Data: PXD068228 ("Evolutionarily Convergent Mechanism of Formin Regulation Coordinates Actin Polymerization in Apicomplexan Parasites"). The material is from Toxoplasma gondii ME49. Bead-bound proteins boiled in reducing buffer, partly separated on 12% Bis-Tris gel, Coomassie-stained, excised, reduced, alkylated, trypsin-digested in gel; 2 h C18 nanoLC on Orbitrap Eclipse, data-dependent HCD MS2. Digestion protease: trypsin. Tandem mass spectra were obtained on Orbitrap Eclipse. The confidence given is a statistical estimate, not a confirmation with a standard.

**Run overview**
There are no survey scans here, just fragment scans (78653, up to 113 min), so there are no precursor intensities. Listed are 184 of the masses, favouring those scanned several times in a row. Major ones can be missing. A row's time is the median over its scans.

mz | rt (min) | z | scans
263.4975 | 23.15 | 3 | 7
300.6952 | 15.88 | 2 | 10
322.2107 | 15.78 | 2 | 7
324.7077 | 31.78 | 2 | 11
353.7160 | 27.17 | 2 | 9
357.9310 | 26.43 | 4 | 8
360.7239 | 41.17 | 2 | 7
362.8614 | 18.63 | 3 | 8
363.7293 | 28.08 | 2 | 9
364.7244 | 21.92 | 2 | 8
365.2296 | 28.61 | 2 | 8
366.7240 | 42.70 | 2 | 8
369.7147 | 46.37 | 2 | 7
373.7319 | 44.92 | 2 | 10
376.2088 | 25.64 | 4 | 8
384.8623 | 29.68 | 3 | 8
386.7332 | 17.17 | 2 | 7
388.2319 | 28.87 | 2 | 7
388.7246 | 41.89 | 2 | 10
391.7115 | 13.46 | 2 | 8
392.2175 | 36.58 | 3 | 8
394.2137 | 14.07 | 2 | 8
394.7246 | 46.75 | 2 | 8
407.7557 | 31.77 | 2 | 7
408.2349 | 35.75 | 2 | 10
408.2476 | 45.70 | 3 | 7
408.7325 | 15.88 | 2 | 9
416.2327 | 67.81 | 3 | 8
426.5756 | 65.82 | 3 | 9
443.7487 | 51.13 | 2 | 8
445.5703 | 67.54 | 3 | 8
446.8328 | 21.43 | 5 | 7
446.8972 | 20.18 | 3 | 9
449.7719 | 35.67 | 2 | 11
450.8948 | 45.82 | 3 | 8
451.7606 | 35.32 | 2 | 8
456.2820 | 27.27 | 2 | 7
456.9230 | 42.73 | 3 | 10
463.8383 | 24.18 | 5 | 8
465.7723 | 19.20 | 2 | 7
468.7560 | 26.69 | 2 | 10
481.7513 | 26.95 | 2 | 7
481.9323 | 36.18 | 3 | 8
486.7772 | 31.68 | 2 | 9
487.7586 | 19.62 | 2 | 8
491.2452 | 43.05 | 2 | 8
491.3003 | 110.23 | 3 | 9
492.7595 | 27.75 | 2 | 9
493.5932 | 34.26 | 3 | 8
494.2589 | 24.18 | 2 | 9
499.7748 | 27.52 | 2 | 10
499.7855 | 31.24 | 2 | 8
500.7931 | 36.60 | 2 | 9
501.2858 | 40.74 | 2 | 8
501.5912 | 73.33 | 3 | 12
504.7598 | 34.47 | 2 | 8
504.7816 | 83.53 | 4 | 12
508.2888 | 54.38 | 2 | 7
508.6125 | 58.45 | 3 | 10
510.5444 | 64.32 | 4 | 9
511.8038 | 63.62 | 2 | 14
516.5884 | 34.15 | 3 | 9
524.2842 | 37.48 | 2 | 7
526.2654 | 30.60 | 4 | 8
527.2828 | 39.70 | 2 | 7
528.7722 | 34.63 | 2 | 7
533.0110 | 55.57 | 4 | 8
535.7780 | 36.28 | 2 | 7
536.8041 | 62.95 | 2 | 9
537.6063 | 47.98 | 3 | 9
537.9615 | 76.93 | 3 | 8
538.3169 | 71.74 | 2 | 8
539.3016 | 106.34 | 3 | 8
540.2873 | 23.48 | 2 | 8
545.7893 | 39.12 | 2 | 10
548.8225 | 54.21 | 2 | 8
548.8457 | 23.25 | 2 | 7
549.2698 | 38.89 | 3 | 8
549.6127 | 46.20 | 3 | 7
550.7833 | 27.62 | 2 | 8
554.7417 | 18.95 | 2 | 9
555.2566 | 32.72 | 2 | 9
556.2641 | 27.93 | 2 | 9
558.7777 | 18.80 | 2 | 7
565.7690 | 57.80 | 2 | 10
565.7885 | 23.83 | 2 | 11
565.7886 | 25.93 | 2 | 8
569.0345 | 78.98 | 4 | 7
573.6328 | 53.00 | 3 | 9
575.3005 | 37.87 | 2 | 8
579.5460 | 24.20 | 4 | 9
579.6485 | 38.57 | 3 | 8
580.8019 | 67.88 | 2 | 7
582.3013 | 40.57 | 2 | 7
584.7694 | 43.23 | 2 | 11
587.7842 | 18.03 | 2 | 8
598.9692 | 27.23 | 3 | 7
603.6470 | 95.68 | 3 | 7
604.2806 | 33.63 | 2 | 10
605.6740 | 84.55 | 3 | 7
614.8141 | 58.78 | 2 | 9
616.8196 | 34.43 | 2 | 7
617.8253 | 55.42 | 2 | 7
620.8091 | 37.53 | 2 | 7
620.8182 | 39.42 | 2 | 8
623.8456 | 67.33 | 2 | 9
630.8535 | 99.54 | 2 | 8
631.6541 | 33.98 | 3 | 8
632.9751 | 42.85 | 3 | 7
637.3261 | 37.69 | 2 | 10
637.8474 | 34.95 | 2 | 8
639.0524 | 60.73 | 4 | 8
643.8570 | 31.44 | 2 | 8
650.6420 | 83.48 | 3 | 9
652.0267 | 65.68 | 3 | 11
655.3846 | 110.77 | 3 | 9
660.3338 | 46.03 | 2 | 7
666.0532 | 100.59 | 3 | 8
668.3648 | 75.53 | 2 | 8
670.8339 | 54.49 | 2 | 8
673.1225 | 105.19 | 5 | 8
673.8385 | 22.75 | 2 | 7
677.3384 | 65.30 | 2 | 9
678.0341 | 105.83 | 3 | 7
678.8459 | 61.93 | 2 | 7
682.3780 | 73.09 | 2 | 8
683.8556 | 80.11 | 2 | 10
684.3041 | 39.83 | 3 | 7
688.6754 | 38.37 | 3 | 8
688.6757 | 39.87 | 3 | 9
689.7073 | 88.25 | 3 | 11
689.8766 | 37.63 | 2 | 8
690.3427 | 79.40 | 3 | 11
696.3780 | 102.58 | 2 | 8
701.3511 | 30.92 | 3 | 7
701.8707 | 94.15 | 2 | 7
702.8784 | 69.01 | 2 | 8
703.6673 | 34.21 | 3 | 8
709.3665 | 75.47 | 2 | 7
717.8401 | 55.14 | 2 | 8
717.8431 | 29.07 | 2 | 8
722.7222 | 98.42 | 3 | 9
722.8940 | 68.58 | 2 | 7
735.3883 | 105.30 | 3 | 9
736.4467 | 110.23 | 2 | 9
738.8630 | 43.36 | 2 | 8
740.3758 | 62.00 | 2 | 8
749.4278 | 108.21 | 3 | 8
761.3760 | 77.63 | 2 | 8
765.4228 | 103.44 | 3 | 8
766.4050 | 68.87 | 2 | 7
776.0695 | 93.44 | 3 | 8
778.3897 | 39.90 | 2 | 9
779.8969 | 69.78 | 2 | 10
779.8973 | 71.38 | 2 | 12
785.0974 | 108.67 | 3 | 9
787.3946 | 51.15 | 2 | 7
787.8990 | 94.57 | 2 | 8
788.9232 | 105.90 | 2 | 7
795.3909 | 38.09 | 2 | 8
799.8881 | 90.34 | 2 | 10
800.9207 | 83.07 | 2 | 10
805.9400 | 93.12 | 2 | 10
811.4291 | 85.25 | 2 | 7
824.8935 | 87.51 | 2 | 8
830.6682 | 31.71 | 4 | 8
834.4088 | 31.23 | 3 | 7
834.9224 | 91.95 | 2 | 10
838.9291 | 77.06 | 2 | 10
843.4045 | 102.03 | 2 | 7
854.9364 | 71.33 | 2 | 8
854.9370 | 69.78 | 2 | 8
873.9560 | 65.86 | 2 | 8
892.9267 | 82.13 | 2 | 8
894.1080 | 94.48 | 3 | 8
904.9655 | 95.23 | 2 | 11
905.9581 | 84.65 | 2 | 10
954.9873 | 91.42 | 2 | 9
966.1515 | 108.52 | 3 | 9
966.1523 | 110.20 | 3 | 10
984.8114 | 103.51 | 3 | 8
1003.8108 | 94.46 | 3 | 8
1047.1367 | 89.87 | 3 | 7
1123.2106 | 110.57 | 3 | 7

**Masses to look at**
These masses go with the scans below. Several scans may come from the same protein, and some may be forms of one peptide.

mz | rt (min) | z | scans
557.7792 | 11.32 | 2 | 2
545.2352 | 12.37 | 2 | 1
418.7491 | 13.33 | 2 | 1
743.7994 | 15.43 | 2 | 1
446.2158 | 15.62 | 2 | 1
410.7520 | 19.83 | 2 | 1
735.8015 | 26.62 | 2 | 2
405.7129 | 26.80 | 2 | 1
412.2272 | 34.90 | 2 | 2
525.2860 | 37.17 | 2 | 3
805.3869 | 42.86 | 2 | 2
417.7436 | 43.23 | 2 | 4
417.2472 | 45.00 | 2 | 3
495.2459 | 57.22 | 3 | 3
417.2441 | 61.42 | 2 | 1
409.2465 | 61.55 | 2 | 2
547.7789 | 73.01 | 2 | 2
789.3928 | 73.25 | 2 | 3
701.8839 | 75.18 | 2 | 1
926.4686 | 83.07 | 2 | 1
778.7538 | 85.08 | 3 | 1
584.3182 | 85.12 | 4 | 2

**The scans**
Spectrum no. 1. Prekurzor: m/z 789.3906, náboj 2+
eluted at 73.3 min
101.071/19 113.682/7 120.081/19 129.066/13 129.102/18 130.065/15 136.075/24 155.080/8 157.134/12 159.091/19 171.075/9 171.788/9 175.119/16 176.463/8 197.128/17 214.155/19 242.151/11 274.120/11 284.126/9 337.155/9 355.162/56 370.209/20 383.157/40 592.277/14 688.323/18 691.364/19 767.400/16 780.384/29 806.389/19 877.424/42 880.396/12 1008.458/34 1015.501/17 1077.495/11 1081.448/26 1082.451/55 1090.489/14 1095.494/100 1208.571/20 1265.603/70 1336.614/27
Explained peaks: 101.07 imm. Q; 157.13 a2; 175.12 y1; 214.16 internal LQ-28; 242.15 internal LQ; 370.21 b4; 592.28 y5; 688.32 y13-18^2+; 691.36 y6; 780.38 precursor-18^2+; 806.39 y7; 877.42 y8; 1008.46 y9; 1077.50 y10-18; 1095.49 y10; 1208.57 y11; 1265.60 y12
Best candidate: ALQGLSMADVNMTAR, 99%
From: Anonymous antigen-1, putative (TGME49_312630, S8ERI9)

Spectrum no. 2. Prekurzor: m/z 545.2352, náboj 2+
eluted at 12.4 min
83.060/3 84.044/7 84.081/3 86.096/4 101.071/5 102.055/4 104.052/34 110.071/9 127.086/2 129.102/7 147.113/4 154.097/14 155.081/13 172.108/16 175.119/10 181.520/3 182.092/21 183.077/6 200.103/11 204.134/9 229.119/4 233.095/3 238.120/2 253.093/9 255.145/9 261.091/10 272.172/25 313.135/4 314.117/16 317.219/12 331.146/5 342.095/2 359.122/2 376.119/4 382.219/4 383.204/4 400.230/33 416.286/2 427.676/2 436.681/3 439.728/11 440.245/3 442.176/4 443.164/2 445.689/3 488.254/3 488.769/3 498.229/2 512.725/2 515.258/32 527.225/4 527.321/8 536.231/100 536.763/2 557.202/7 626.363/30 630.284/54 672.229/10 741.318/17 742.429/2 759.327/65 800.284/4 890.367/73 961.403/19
Explained peaks: 84.04 imm. E-18; 101.07 a1; 102.06 imm. E; 104.05 imm. M; 172.11 a2; 175.12 y1; 182.09 b2-18; 183.08 b2-17; 200.10 b2; 233.10 internal ME-28; 255.15 y2-17; 261.09 internal ME; 272.17 y2; 313.14 b3-18; 314.12 b3-17; 331.15 b3; 359.12 internal DDQ; 376.12 internal MED; 382.22 y3-18; 383.20 y3-17; 400.23 y3; 436.68 y7-18^2+; 442.18 b4-18; 443.16 b4-17; 445.69 y7^2+; 498.23 y4-17; 515.26 y4; 536.23 precursor-18^2+; 557.20 b5-18; 630.28 y5; 672.23 b6-18; 741.32 y6-18; 759.33 y6; 800.28 b7-18; 890.37 y7; 961.40 y8
Best candidate: QAMEDDQPR, 99%
From: Anonymous antigen-1, putative (TGME49_312630, S8ERI9)

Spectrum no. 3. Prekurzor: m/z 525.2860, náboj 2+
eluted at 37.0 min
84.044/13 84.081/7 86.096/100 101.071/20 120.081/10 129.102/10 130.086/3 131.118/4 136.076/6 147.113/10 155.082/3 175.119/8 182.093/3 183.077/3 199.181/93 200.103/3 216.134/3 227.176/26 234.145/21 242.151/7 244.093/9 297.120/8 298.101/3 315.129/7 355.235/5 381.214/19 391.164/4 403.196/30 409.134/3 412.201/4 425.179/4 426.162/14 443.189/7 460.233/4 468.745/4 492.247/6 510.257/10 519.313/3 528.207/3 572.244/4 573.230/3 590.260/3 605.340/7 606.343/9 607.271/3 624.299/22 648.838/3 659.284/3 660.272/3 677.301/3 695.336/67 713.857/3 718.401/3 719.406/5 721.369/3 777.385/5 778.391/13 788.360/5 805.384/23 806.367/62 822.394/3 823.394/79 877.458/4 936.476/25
Explained peaks: 84.04 imm. E-18; 84.08 imm. K-17; 86.10 imm. L/I; 101.07 imm. Q; 120.08 imm. F; 129.10 y1-18; 130.09 y1-17; 147.11 y1; 199.18 a2; 200.10 internal QA; 216.13 y2-18; 227.18 b2; 234.15 y2; 242.15 internal LQ; 244.09 internal NE; 297.12 internal ANE-18; 315.13 internal ANE; 355.24 b3; 381.21 y3; 391.16 internal NEF; 403.20 y7-18^2+; 412.20 y7^2+; 443.19 internal QANE; 460.23 y8-17^2+; 468.75 y8^2+; 492.25 y4-18; 510.26 y4; 607.27 y5-17; 624.30 y5; 695.34 y6; 805.38 y7-18; 806.37 y7-17; 823.39 y7; 936.48 y8
Best candidate: LLQANEFSK, 99%
From: Anonymous antigen-1, putative (TGME49_312630, S8ERI9)

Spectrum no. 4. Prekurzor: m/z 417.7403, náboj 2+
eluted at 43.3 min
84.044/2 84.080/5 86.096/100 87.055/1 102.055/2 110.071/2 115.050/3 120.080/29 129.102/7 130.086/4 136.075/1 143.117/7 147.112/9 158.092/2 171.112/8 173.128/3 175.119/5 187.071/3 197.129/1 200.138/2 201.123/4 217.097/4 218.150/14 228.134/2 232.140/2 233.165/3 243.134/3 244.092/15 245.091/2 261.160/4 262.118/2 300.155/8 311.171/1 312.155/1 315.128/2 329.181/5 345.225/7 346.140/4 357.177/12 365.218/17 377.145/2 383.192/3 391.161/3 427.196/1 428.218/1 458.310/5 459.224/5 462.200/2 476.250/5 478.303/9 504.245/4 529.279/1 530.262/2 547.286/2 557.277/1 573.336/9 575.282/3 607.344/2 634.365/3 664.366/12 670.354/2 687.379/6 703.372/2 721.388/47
Explained peaks: 84.04 imm. E-18; 84.08 imm. K-17; 86.10 imm. L/I; 87.06 internal GG-28; 102.06 imm. E; 115.05 internal GG; 120.08 imm. F; 129.10 y1-18; 130.09 y1-17; 143.12 a2; 147.11 y1; 171.11 b2; 187.07 internal GE; 200.14 a3; 201.12 y2-17; 218.15 y2; 228.13 b3; 233.17 internal LF-28; 243.13 internal EL; 244.09 internal GGE; 261.16 internal LF; 300.16 internal GEL; 329.18 a4; 357.18 b4; 365.22 y3; 478.30 y4; 607.34 y5; 664.37 y6; 670.35 b7-18; 703.37 y7-18; 721.39 y7
Best candidate: LGGELFAK, 99%
From: Anonymous antigen-1, putative (TGME49_312630, S8ERI9)

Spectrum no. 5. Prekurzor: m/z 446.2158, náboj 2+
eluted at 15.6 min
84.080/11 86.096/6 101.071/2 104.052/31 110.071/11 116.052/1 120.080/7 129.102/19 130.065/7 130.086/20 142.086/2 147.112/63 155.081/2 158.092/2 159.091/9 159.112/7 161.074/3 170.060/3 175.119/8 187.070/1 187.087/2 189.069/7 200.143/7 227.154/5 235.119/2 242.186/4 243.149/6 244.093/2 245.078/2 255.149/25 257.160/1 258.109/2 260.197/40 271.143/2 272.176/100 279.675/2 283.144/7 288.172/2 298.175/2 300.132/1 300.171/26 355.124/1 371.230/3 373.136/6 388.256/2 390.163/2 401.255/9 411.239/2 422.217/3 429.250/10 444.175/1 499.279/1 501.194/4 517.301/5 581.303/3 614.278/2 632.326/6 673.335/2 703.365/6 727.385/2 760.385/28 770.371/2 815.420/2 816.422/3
Explained peaks: 84.08 imm. K-17; 86.10 imm. L/I; 101.07 imm. Q; 104.05 imm. M; 129.10 y1-18; 130.09 y1-17; 147.11 y1; 161.07 a2; 189.07 b2; 242.19 y2-18; 244.09 internal GAD; 260.20 y2; 355.12 internal DEQ-18; 371.23 y3-17; 373.14 internal DEQ; 388.26 y3; 444.18 internal ADEQ; 517.30 y4; 632.33 y5; 703.37 y6; 760.39 y7
Best candidate: MGADEQIK, 99%
From: Anonymous antigen-1, putative (TGME49_312630, S8ERI9)

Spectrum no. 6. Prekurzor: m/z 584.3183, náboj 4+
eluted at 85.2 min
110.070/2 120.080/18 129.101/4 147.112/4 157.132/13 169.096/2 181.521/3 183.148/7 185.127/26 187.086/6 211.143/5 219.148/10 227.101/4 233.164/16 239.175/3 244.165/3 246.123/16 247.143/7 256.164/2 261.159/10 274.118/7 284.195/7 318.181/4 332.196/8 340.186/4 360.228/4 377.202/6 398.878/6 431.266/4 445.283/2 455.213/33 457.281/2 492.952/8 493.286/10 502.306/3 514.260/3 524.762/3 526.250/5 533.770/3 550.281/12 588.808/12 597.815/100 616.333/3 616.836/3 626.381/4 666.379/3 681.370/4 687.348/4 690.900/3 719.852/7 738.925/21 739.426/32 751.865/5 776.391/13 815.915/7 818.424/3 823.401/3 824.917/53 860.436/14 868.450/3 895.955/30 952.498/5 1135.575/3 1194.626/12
Explained peaks: 110.07 imm. H; 120.08 imm. F; 129.10 y1-18; 147.11 y1; 157.13 a2; 169.10 internal AP; 183.15 internal PL-28; 185.13 b2; 211.14 internal PL; 219.15 internal VF-28; 233.16 internal FL-28; 247.14 internal VF; 256.16 internal LAA; 261.16 internal FL; 284.20 b3; 318.18 internal AVF; 332.20 internal FLA; 340.19 internal PLE; 360.23 internal VFL; 377.20 y3; 398.88 y10^3+; 431.27 b4; 455.21 internal PLED; 514.26 y4; 550.28 y14^3+; 588.81 y10-18^2+; 597.82 y10^2+; 681.37 internal PRDALQ; 719.85 y12^2+; 776.39 y13^2+; 815.92 y14-18^2+; 824.92 y14^2+; 860.44 y15^2+; 895.96 y16^2+; 952.50 y17^2+; 1194.63 y10
Best candidate: LAVFLAAPLEDPRDALQHTEK, 99%
From: Anonymous antigen-1, putative (TGME49_312630, S8ERI9)

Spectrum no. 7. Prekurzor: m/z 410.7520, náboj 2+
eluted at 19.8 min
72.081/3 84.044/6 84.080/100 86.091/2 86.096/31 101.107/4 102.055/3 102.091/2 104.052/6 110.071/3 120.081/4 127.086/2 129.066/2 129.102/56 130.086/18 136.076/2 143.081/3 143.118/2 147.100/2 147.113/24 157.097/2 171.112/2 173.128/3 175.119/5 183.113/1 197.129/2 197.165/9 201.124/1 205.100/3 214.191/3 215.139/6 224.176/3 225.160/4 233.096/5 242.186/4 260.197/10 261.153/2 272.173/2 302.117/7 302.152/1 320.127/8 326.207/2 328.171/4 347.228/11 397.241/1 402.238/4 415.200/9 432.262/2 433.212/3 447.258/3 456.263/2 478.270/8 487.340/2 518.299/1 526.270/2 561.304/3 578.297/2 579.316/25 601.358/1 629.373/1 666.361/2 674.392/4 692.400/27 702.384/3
Explained peaks: 84.08 imm. K-17; 86.10 imm. L/I; 101.11 a1; 104.05 imm. M; 129.10 y1-18; 130.09 y1-17; 147.11 y1; 214.19 a2; 224.18 b2-18; 225.16 b2-17; 242.19 b2; 260.20 y2; 302.12 internal TMS-18; 320.13 internal TMS; 326.21 b3-17; 347.23 y3; 402.24 precursor-17^2+; 433.21 internal LTMS; 456.26 b4-18; 478.27 y4; 561.30 b5; 579.32 y5; 674.39 b6; 692.40 y6
Best candidate: KLTMSLK, 99%
From: Anonymous antigen-1, putative (TGME49_312630, S8ERI9)

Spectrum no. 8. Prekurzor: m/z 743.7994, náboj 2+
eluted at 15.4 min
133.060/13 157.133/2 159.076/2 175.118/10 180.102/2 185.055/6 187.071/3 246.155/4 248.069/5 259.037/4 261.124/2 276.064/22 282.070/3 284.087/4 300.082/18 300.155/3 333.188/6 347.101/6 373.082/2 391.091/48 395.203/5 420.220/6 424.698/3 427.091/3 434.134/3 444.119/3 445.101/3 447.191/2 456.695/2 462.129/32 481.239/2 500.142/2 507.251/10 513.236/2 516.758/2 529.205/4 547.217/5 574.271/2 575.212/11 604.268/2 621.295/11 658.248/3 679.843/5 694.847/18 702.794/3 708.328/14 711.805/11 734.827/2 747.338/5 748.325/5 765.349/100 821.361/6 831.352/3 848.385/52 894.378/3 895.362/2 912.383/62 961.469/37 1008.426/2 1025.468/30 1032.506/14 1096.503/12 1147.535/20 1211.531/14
Explained peaks: 159.08 internal SA; 175.12 y1; 187.07 internal DA; 246.16 y2; 248.07 a2; 261.12 internal LM(ox); 276.06 b2; 300.16 internal DAL; 333.19 y3; 347.10 internal C(cam)DA; 373.08 b3-18; 391.09 b3; 420.22 y4; 424.70 y9-64^2+; 434.13 a4; 444.12 b4-18; 447.19 internal DALM(ox); 456.70 y9^2+; 462.13 b4; 481.24 y10-64^2+; 507.25 y5; 513.24 y10^2+; 547.22 a5; 575.21 b5; 604.27 y6-17; 621.30 y6; 658.25 b6-64; 708.33 y7; 747.34 y8-18; 748.33 y8-17; 765.35 y8; 848.39 y9-64; 894.38 y9-18; 895.36 y9-17; 912.38 y9; 961.47 y10-64; 1025.47 y10; 1032.51 y11-64; 1096.50 y11; 1147.54 y12-64; 1211.53 y12
Best candidate: DC(cam)DALM(ox)GSNSSSAR, 99%
From: Anonymous antigen-1, putative (TGME49_312630, S8ERI9)

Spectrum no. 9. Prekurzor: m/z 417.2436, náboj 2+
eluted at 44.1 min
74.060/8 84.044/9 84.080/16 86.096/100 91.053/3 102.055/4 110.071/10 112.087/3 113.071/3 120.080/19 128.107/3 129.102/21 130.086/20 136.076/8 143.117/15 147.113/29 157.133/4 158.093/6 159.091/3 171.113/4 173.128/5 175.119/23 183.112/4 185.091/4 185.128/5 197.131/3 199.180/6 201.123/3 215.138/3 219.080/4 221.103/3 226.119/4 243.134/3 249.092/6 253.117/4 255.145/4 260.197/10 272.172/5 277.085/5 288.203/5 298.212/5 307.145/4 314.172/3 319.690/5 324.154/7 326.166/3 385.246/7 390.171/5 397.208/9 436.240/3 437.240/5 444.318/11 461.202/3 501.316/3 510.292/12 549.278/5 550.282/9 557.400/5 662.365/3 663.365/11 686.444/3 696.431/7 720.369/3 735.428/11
Explained peaks: 84.04 imm. E-18; 84.08 imm. K-17; 86.10 imm. L/I; 102.06 imm. E; 129.10 y1-18; 130.09 y1-17; 147.11 y1; 249.09 a2; 260.20 y2; 277.09 b2; 298.21 internal LAL; 314.17 internal ELA; 385.25 precursor-64^2+; 390.17 b3; 397.21 b4-64; 444.32 y4; 461.20 b4; 510.29 b5-64; 557.40 y5; 686.44 y6
Best candidate: M(ox)ELALIK, 99%
From: Anonymous antigen-1, putative (TGME49_312630, S8ERI9)

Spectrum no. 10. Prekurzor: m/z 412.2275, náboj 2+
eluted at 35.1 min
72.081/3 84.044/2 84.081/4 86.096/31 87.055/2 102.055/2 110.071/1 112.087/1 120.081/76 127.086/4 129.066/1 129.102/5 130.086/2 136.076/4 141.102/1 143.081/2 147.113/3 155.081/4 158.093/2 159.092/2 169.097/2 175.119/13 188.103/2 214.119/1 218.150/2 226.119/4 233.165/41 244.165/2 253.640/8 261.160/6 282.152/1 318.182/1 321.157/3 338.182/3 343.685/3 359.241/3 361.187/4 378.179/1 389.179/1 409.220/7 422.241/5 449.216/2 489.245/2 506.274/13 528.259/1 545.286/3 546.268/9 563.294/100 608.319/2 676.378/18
Explained peaks: 86.10 imm. L/I; 112.09 imm. R-17; 120.08 imm. F; 127.09 internal GP-28; 136.08 imm. Y; 141.10 internal PA-28; 155.08 internal GP; 158.09 y1-17; 169.10 internal PA; 175.12 y1; 226.12 internal GPA; 233.17 a2; 253.64 y4^2+; 261.16 b2; 282.15 y5^2+; 318.18 b3; 321.16 y2-17; 338.18 y2; 409.22 y3; 489.25 y4-17; 506.27 y4; 546.27 y5-17; 563.29 y5; 676.38 y6
Best candidate: FLGPAYR, 98%
From: Anonymous antigen-1, putative (TGME49_312630, S8ERI9)

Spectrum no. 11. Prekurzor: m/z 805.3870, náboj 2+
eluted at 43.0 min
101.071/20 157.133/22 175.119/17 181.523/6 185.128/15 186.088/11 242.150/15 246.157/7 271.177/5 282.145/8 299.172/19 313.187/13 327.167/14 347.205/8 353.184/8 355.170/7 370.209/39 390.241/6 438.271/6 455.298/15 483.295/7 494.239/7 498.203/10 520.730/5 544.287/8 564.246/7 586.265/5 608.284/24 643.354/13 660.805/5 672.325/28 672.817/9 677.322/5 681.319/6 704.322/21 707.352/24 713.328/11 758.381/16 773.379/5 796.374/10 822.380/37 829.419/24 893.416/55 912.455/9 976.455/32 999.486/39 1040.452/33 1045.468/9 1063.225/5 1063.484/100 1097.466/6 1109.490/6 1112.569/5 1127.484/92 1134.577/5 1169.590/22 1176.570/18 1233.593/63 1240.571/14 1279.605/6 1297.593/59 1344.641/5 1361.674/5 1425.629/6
Against scan 1, the neutral mass is about 31.99 Da heavier. The peaks in common include scan 1's b4 and y1. Shifted by that mass: that scan's y9 to 1040.45, y10 to 1127.48, y11 to 1240.57, y12 to 1297.59.
Explained peaks: 101.07 imm. Q; 157.13 a2; 175.12 y1; 185.13 b2; 186.09 internal QG; 242.15 internal LQ; 246.16 y2; 299.17 internal LQG; 313.19 b3; 347.21 y3; 353.18 b4-17; 370.21 b4; 455.30 a5; 483.30 b5; 494.24 y4; 520.73 y9^2+; 544.29 y5-64; 564.25 y10^2+; 608.28 y5; 643.35 y6-64; 704.32 y13-18^2+; 707.35 y6; 713.33 y13^2+; 758.38 y7-64; 822.38 y7; 829.42 y8-64; 893.42 y8; 976.46 y9-64; 1040.45 y9; 1063.48 y10-64; 1127.48 y10; 1176.57 y11-64; 1233.59 y12-64; 1240.57 y11; 1297.59 y12
Best candidate: ALQGLSM(ox)ADVNM(ox)TAR, 99%
From: Anonymous antigen-1, putative (TGME49_312630, S8ERI9)

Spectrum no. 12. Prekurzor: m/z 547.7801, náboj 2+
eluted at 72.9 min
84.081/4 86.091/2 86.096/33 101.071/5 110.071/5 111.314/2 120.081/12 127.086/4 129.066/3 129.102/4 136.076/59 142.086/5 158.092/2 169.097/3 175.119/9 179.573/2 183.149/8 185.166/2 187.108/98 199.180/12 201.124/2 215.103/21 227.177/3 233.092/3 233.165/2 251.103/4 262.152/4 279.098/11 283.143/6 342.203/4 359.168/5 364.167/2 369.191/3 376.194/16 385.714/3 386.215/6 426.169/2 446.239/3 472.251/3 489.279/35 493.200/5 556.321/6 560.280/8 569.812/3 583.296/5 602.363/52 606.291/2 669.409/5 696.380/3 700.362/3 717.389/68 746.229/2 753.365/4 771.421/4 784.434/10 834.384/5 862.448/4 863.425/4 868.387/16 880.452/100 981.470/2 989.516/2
Explained peaks: 86.10 imm. L/I; 136.08 imm. Y; 158.09 y1-17; 175.12 y1; 187.11 a2; 199.18 internal LL-28; 215.10 b2; 227.18 internal LL; 251.10 internal YD-28; 262.15 y2; 279.10 internal YD; 342.20 internal DLL; 359.17 y3-17; 376.19 y3; 472.25 y4-17; 489.28 y4; 602.36 y5; 700.36 y6-17; 717.39 y6; 862.45 y7-18; 863.43 y7-17; 880.45 y7
Best candidate: DVYDLLNSR, 99%
From: Anonymous antigen-1, putative (TGME49_312630, S8ERI9)

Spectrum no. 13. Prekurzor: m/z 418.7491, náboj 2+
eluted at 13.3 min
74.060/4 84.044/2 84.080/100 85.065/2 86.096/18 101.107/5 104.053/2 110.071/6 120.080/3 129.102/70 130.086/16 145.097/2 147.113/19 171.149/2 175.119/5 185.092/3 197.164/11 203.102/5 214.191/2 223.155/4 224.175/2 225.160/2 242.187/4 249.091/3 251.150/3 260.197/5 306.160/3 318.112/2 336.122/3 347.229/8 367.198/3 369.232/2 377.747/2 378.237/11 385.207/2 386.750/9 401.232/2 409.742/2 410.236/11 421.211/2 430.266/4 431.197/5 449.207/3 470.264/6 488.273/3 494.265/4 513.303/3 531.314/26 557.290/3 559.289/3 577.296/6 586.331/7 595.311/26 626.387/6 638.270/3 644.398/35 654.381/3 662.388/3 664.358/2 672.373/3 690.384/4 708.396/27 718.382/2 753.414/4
Relative to scan 7, this peptide measures about 15.99 Da heavier. The peaks in common include that scan's b2, y1, y2 and y3. Moved by the same mass: that scan's b5 to 577.30, b6 to 690.38, y4 to 494.27, y5 to 595.31, y6 to 708.40.
Explained peaks: 74.06 imm. T; 84.08 imm. K-17; 86.10 imm. L/I; 101.11 a1; 104.05 imm. M; 129.10 y1-18; 130.09 y1-17; 147.11 y1; 214.19 a2; 224.18 b2-18; 225.16 b2-17; 242.19 b2; 260.20 y2; 318.11 internal TM(ox)S-18; 336.12 internal TM(ox)S; 347.23 y3; 386.75 precursor-64^2+; 409.74 precursor-18^2+; 410.24 precursor-17^2+; 430.27 y4-64; 449.21 internal LTM(ox)S; 494.27 y4; 513.30 b5-64; 531.31 y5-64; 559.29 b5-18; 577.30 b5; 595.31 y5; 626.39 b6-64; 644.40 y6-64; 662.39 a6; 672.37 b6-18; 690.38 b6; 708.40 y6
Best candidate: KLTM(ox)SLK, 99%
From: Anonymous antigen-1, putative (TGME49_312630, S8ERI9)

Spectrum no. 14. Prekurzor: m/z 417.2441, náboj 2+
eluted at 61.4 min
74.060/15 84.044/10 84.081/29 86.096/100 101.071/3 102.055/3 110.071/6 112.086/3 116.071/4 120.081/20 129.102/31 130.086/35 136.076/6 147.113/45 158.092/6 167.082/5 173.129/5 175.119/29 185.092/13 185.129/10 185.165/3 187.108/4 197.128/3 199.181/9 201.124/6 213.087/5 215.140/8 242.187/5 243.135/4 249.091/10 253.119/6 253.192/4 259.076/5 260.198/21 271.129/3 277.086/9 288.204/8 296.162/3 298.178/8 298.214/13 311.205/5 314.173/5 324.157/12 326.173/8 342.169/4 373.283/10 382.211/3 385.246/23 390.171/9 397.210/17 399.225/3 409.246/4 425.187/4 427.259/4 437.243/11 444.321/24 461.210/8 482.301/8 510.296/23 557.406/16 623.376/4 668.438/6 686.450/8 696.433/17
Same precursor as scan 9, but 17 min later. The peaks in common include scan 9's b2, b3, b4, y1, y2, y4, y5 and y6.
Explained peaks: 84.04 imm. E-18; 84.08 imm. K-17; 86.10 imm. L/I; 102.06 imm. E; 129.10 y1-18; 130.09 y1-17; 147.11 y1; 185.13 internal LA; 213.09 b2-64; 215.14 internal EL-28; 242.19 y2-18; 243.14 internal EL; 249.09 a2; 259.08 b2-18; 260.20 y2; 277.09 b2; 296.16 internal ELA-18; 298.21 internal LAL; 314.17 internal ELA; 326.17 b3-64; 373.28 y3; 385.25 precursor-64^2+; 390.17 b3; 397.21 b4-64; 427.26 internal ELAL; 444.32 y4; 461.21 b4; 510.30 b5-64; 557.41 y5; 623.38 b6-64; 668.44 y6-18; 686.45 y6
Best candidate: M(ox)ELALIK, 99%
From: Anonymous antigen-1, putative (TGME49_312630, S8ERI9)

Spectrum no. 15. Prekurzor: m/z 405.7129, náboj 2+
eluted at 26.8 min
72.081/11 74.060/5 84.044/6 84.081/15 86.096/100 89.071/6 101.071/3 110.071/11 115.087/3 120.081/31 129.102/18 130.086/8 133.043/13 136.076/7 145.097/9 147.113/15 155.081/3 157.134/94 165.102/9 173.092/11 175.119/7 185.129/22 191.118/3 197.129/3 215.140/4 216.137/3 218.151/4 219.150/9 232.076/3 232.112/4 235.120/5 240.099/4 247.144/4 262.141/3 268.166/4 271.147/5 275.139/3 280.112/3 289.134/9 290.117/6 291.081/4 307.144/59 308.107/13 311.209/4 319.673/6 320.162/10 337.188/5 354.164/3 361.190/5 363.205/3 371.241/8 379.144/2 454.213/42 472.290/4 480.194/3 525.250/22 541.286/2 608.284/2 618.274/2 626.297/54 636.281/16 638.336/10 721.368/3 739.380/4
Explained peaks: 74.06 imm. T; 84.08 imm. K-17; 86.10 imm. L/I; 120.08 imm. F; 129.10 y1-18; 130.09 y1-17; 133.04 imm. C(cam); 145.10 internal TA-28; 147.11 y1; 155.08 internal TA-18; 157.13 a2; 173.09 internal TA; 185.13 b2; 197.13 internal LT-18; 215.14 internal LT; 268.17 b3-18; 280.11 internal FC(cam)-28; 289.13 y2-18; 290.12 y2-17; 307.14 y2; 308.11 internal FC(cam); 320.16 internal TAF; 361.19 y6-18^2+; 379.14 internal AFC(cam); 454.21 y3; 480.19 internal TAFC(cam); 525.25 y4; 608.28 y5-18; 626.30 y5; 721.37 y6-18; 739.38 y6
Best candidate: ALTAFC(cam)K, 99%
From: Anonymous antigen-1, putative (TGME49_312630, S8ERI9)

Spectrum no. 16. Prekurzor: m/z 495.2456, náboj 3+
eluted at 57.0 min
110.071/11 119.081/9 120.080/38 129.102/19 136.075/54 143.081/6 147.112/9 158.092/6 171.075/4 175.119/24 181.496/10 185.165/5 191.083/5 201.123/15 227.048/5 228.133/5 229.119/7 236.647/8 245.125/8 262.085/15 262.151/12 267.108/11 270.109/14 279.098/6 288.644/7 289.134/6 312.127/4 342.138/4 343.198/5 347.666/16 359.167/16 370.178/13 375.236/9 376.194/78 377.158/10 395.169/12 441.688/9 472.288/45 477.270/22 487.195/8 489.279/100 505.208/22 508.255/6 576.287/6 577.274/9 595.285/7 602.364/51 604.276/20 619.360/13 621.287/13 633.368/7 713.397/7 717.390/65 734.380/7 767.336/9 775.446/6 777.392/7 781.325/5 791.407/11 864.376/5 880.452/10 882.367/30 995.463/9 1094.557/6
Against scan 12, this peptide measures about 389.17 Da heavier. Shared peaks include scan 12's y1, y2, y3, y4, y5, y6 and y7. Shifted by that mass: that scan's b2 to 604.28 (b5 here).
Explained peaks: 136.08 imm. Y; 158.09 y1-17; 175.12 y1; 201.12 internal DL-28; 228.13 internal LN; 229.12 internal DL; 245.13 y2-17; 262.09 b2; 262.15 y2; 279.10 internal YD; 289.13 internal C(cam)K; 343.20 internal KDV; 359.17 y3-17; 376.19 y3; 441.69 b7^2+; 487.20 b4-18; 489.28 y4; 505.21 b4; 602.36 y5; 604.28 b5; 717.39 y6; 767.34 b6; 880.45 y7; 882.37 b7; 1094.56 y9
Best candidate: TC(cam)KDVYDLLNSR, 99%
From: Anonymous antigen-1, putative (TGME49_312630, S8ERI9)

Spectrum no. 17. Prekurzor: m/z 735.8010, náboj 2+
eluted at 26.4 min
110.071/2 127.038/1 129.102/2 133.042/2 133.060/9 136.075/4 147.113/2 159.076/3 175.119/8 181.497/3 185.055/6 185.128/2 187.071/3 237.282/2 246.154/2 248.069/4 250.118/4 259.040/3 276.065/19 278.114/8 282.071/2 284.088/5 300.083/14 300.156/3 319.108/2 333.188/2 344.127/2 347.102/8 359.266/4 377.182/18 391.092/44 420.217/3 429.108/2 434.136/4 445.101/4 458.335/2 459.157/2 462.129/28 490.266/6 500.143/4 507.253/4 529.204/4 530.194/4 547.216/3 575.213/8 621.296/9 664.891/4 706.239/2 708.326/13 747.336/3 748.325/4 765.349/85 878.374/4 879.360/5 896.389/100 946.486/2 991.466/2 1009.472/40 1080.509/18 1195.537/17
Compared with scan 8, this peptide measures about 16.00 Da lighter. Shared peaks include that scan's y1, y2, y3, y4, y5, y6, y7 and y8. Moved by the same mass: that scan's y9 to 896.39, y10 to 1009.47, y11 to 1080.51, y12 to 1195.54.
Explained peaks: 133.04 imm. C(cam); 159.08 internal SA; 175.12 y1; 185.13 internal AL; 187.07 internal DA; 246.15 y2; 248.07 a2; 276.07 b2; 300.16 internal DAL; 333.19 y3; 347.10 internal C(cam)DA; 391.09 b3; 420.22 y4; 434.14 a4; 462.13 b4; 507.25 y5; 547.22 a5; 575.21 b5; 621.30 y6; 708.33 y7; 747.34 y8-18; 748.33 y8-17; 765.35 y8; 878.37 y9-18; 879.36 y9-17; 896.39 y9; 991.47 y10-18; 1009.47 y10; 1080.51 y11; 1195.54 y12
Best candidate: DC(cam)DALMGSNSSSAR, 99%
From: Anonymous antigen-1, putative (TGME49_312630, S8ERI9)

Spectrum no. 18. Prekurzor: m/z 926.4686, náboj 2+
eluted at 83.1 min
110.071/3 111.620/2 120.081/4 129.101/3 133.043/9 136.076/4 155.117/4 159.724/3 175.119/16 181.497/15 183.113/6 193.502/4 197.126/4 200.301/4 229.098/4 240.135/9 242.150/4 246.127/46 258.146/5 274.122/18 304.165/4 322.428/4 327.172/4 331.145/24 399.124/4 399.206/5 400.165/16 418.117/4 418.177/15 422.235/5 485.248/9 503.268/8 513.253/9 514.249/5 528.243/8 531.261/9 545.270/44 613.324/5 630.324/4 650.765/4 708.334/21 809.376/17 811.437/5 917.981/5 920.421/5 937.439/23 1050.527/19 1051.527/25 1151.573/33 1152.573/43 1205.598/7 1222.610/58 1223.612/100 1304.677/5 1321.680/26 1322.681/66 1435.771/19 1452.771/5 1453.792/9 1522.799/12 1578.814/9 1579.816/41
Explained peaks: 133.04 a1; 136.08 imm. Y; 175.12 y1; 240.14 internal LGS-18; 242.15 internal LQ; 246.13 a2; 258.15 internal LGS; 274.12 b2; 304.17 y2; 331.15 b3; 400.17 b4-18; 418.18 b4; 503.27 a5; 513.25 b5-18; 528.24 y5-17; 531.26 b5; 545.27 y5; 630.32 b6; 708.33 y6; 809.38 y7; 920.42 y8-17; 937.44 y8; 1050.53 y9; 1051.53 y9 13C; 1151.57 y10; 1152.57 y10 13C; 1222.61 y11; 1321.68 y12; 1578.81 y15
Best candidate: C(cam)LGSLVATLQTYPGSER, 99%
From: Anonymous antigen-1, putative (TGME49_312630, S8ERI9)

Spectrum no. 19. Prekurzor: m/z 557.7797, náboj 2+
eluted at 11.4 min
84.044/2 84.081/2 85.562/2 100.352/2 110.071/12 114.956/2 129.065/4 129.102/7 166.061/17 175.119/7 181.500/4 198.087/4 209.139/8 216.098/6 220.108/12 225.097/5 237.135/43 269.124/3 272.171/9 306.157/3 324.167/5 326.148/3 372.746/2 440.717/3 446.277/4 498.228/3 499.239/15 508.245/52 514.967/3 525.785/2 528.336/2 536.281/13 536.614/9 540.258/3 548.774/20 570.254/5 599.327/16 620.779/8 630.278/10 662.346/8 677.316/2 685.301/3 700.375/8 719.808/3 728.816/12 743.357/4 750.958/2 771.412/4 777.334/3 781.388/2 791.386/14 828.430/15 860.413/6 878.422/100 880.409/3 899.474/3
Explained peaks: 84.04 imm. E-18; 110.07 imm. H; 175.12 y1; 209.14 a2; 225.10 internal HS; 237.14 b2; 306.16 b3-18; 324.17 b3; 446.28 y4; 499.24 y9-18^2+; 508.25 y9^2+; 548.77 precursor-18^2+; 662.35 y6; 791.39 y7; 860.41 y8-18; 878.42 y8
Best candidate: VHSESEAVTR, 99%
From: Anonymous antigen-1, putative (TGME49_312630, S8ERI9)

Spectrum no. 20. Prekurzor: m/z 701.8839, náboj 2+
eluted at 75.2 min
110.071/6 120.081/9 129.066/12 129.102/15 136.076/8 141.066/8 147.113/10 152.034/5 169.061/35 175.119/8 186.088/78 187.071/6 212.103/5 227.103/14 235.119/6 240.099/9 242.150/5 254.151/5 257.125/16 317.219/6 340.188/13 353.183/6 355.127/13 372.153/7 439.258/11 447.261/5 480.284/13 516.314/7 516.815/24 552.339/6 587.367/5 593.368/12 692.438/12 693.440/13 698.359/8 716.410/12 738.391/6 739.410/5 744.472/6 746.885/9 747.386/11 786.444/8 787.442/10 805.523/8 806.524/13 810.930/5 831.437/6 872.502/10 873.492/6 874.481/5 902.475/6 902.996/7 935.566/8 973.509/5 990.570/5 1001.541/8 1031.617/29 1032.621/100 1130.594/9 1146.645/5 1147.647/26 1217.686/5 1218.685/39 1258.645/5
Explained peaks: 129.10 y1-18; 136.08 imm. Y; 147.11 y1; 169.06 b2-17; 186.09 b2; 240.10 b3-17; 257.13 b3; 317.22 y3; 340.19 internal PEI; 355.13 b4-17; 372.15 b4; 439.26 internal PEIV; 447.26 internal VLYA; 480.28 y4; 516.31 y9^2+; 552.34 internal PEIVL; 593.37 y5; 692.44 y6; 805.52 y7; 1031.62 y9; 1146.65 y10; 1217.69 y11
Best candidate: GQADPEIVLYAVK, 99%
From: Anonymous antigen-1, putative (TGME49_312630, S8ERI9)

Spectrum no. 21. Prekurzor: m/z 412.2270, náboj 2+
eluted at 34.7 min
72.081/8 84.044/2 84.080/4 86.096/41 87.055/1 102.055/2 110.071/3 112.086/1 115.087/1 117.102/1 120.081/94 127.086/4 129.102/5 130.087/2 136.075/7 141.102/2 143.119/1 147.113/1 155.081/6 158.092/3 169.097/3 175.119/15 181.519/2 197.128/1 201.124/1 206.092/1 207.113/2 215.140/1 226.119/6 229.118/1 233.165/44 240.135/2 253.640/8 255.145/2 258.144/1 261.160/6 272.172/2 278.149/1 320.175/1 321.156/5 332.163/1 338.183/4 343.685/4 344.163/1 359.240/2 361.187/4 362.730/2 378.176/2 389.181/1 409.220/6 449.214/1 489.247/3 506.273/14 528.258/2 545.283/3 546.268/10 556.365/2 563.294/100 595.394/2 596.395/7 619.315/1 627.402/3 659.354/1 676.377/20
Same precursor as scan 10 and at about the same time. The peaks in common include scan 10's b2, y1, y2, y3, y4, y4^2+, y5 and y6.
Explained peaks: 86.10 imm. L/I; 112.09 imm. R-17; 120.08 imm. F; 127.09 internal GP-28; 136.08 imm. Y; 141.10 internal PA-28; 155.08 internal GP; 158.09 y1-17; 169.10 internal PA; 175.12 y1; 226.12 internal GPA; 233.17 a2; 253.64 y4^2+; 261.16 b2; 321.16 y2-17; 332.16 internal PAY; 338.18 y2; 389.18 internal GPAY; 409.22 y3; 489.25 y4-17; 506.27 y4; 546.27 y5-17; 563.29 y5; 659.35 y6-17; 676.38 y6
Best candidate: FLGPAYR, 99%
From: Anonymous antigen-1, putative (TGME49_312630, S8ERI9)

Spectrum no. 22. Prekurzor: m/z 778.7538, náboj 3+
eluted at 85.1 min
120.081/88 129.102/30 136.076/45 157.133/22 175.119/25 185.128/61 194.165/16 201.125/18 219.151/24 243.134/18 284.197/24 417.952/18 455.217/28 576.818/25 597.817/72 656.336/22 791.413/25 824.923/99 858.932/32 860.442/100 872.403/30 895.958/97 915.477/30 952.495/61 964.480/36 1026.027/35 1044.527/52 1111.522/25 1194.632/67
Same neutral mass as scan 6, at another charge and at about the same time. Recurring here: that scan's b2, b3, y10, y10^2+, y14^2+, y15^2+, y16^2+ and y17^2+.
Explained peaks: 120.08 imm. F; 129.10 y1-18; 157.13 a2; 185.13 b2; 243.13 internal LE; 284.20 b3; 455.22 internal PLED; 597.82 y10^2+; 824.92 y14^2+; 860.44 y15^2+; 895.96 y16^2+; 952.50 y17^2+; 1026.03 y18^2+; 1194.63 y10
Best candidate: LAVFLAAPLEDPRDALQHTEK, 90%
From: Anonymous antigen-1, putative (TGME49_312630, S8ERI9)

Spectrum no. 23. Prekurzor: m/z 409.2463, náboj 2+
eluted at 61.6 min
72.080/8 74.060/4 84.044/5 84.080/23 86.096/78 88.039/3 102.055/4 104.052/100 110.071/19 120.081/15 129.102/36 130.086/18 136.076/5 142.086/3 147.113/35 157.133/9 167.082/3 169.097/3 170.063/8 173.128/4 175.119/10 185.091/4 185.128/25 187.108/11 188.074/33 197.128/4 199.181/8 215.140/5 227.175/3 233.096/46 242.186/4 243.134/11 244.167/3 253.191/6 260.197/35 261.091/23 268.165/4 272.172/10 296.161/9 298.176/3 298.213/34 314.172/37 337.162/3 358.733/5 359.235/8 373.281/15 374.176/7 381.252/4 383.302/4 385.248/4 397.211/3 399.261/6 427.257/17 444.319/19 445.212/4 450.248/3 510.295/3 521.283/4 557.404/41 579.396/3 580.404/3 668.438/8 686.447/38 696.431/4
Against scan 9, the neutral mass is about 15.99 Da lighter. Recurring here: scan 9's y1, y2, y4, y5 and y6. Moved by the same mass: scan 9's b2 to 261.09, b3 to 374.18, b4 to 445.21.
Explained peaks: 84.04 imm. E-18; 84.08 imm. K-17; 86.10 imm. L/I; 102.06 imm. E; 104.05 imm. M; 129.10 y1-18; 130.09 y1-17; 147.11 y1; 157.13 internal LA-28; 185.13 internal LA; 199.18 internal LI-28; 215.14 internal EL-28; 227.18 internal LI; 233.10 a2; 242.19 y2-18; 243.13 internal EL; 260.20 y2; 261.09 b2; 296.16 internal ELA-18; 298.21 internal LAL; 314.17 internal ELA; 373.28 y3; 374.18 b3; 427.26 internal ELAL; 444.32 y4; 445.21 b4; 557.40 y5; 668.44 y6-18; 686.45 y6
Best candidate: MELALIK, 99%
From: Anonymous antigen-1, putative (TGME49_312630, S8ERI9)

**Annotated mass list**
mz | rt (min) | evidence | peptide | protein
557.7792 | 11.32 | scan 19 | VHSESEAVTR | Anonymous antigen-1, putative (S8ERI9)
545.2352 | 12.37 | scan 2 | QAMEDDQPR | Anonymous antigen-1, putative (S8ERI9)
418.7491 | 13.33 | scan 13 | KLTM(ox)SLK | Anonymous antigen-1, putative (S8ERI9)
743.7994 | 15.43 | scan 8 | DC(cam)DALM(ox)GSNSSSAR | Anonymous antigen-1, putative (S8ERI9)
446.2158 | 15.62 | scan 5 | MGADEQIK | Anonymous antigen-1, putative (S8ERI9)
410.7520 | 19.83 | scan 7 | KLTMSLK | Anonymous antigen-1, putative (S8ERI9)
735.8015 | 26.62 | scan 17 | DC(cam)DALMGSNSSSAR | Anonymous antigen-1, putative (S8ERI9)
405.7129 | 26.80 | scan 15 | ALTAFC(cam)K | Anonymous antigen-1, putative (S8ERI9)
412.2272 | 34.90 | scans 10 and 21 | FLGPAYR | Anonymous antigen-1, putative (S8ERI9)
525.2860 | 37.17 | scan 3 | LLQANEFSK | Anonymous antigen-1, putative (S8ERI9)
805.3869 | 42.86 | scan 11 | ALQGLSM(ox)ADVNM(ox)TAR | Anonymous antigen-1, putative (S8ERI9)
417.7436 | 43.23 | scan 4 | LGGELFAK | Anonymous antigen-1, putative (S8ERI9)
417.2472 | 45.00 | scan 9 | M(ox)ELALIK | Anonymous antigen-1, putative (S8ERI9)
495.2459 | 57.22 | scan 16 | TC(cam)KDVYDLLNSR | Anonymous antigen-1, putative (S8ERI9)
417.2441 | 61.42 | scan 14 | M(ox)ELALIK | Anonymous antigen-1, putative (S8ERI9)
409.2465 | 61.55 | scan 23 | MELALIK | Anonymous antigen-1, putative (S8ERI9)
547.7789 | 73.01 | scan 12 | DVYDLLNSR | Anonymous antigen-1, putative (S8ERI9)
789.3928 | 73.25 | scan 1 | ALQGLSMADVNMTAR | Anonymous antigen-1, putative (S8ERI9)
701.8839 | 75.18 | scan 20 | GQADPEIVLYAVK | Anonymous antigen-1, putative (S8ERI9)
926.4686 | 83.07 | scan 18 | C(cam)LGSLVATLQTYPGSER | Anonymous antigen-1, putative (S8ERI9)
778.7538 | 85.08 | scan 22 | LAVFLAAPLEDPRDALQHTEK | Anonymous antigen-1, putative (S8ERI9)
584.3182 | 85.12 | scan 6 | LAVFLAAPLEDPRDALQHTEK | Anonymous antigen-1, putative (S8ERI9)

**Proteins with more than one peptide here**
- Scans 1, 2, 3, 4, 5, 6, 7, 8, 9, 10, 11, 12, 13, 14, 15, 16, 17, 18, 19, 20, 21, 22 and 23: 16 peptides of Anonymous antigen-1, putative (TGME49_312630, S8ERI9). These scans cover residues 1180-1205, 1233-1270, 1323-1329, 1451-1464, 1493-1499, 1564-1578, 1659-1667, 1670-1681 and 1744-1779 of its 2639 residues.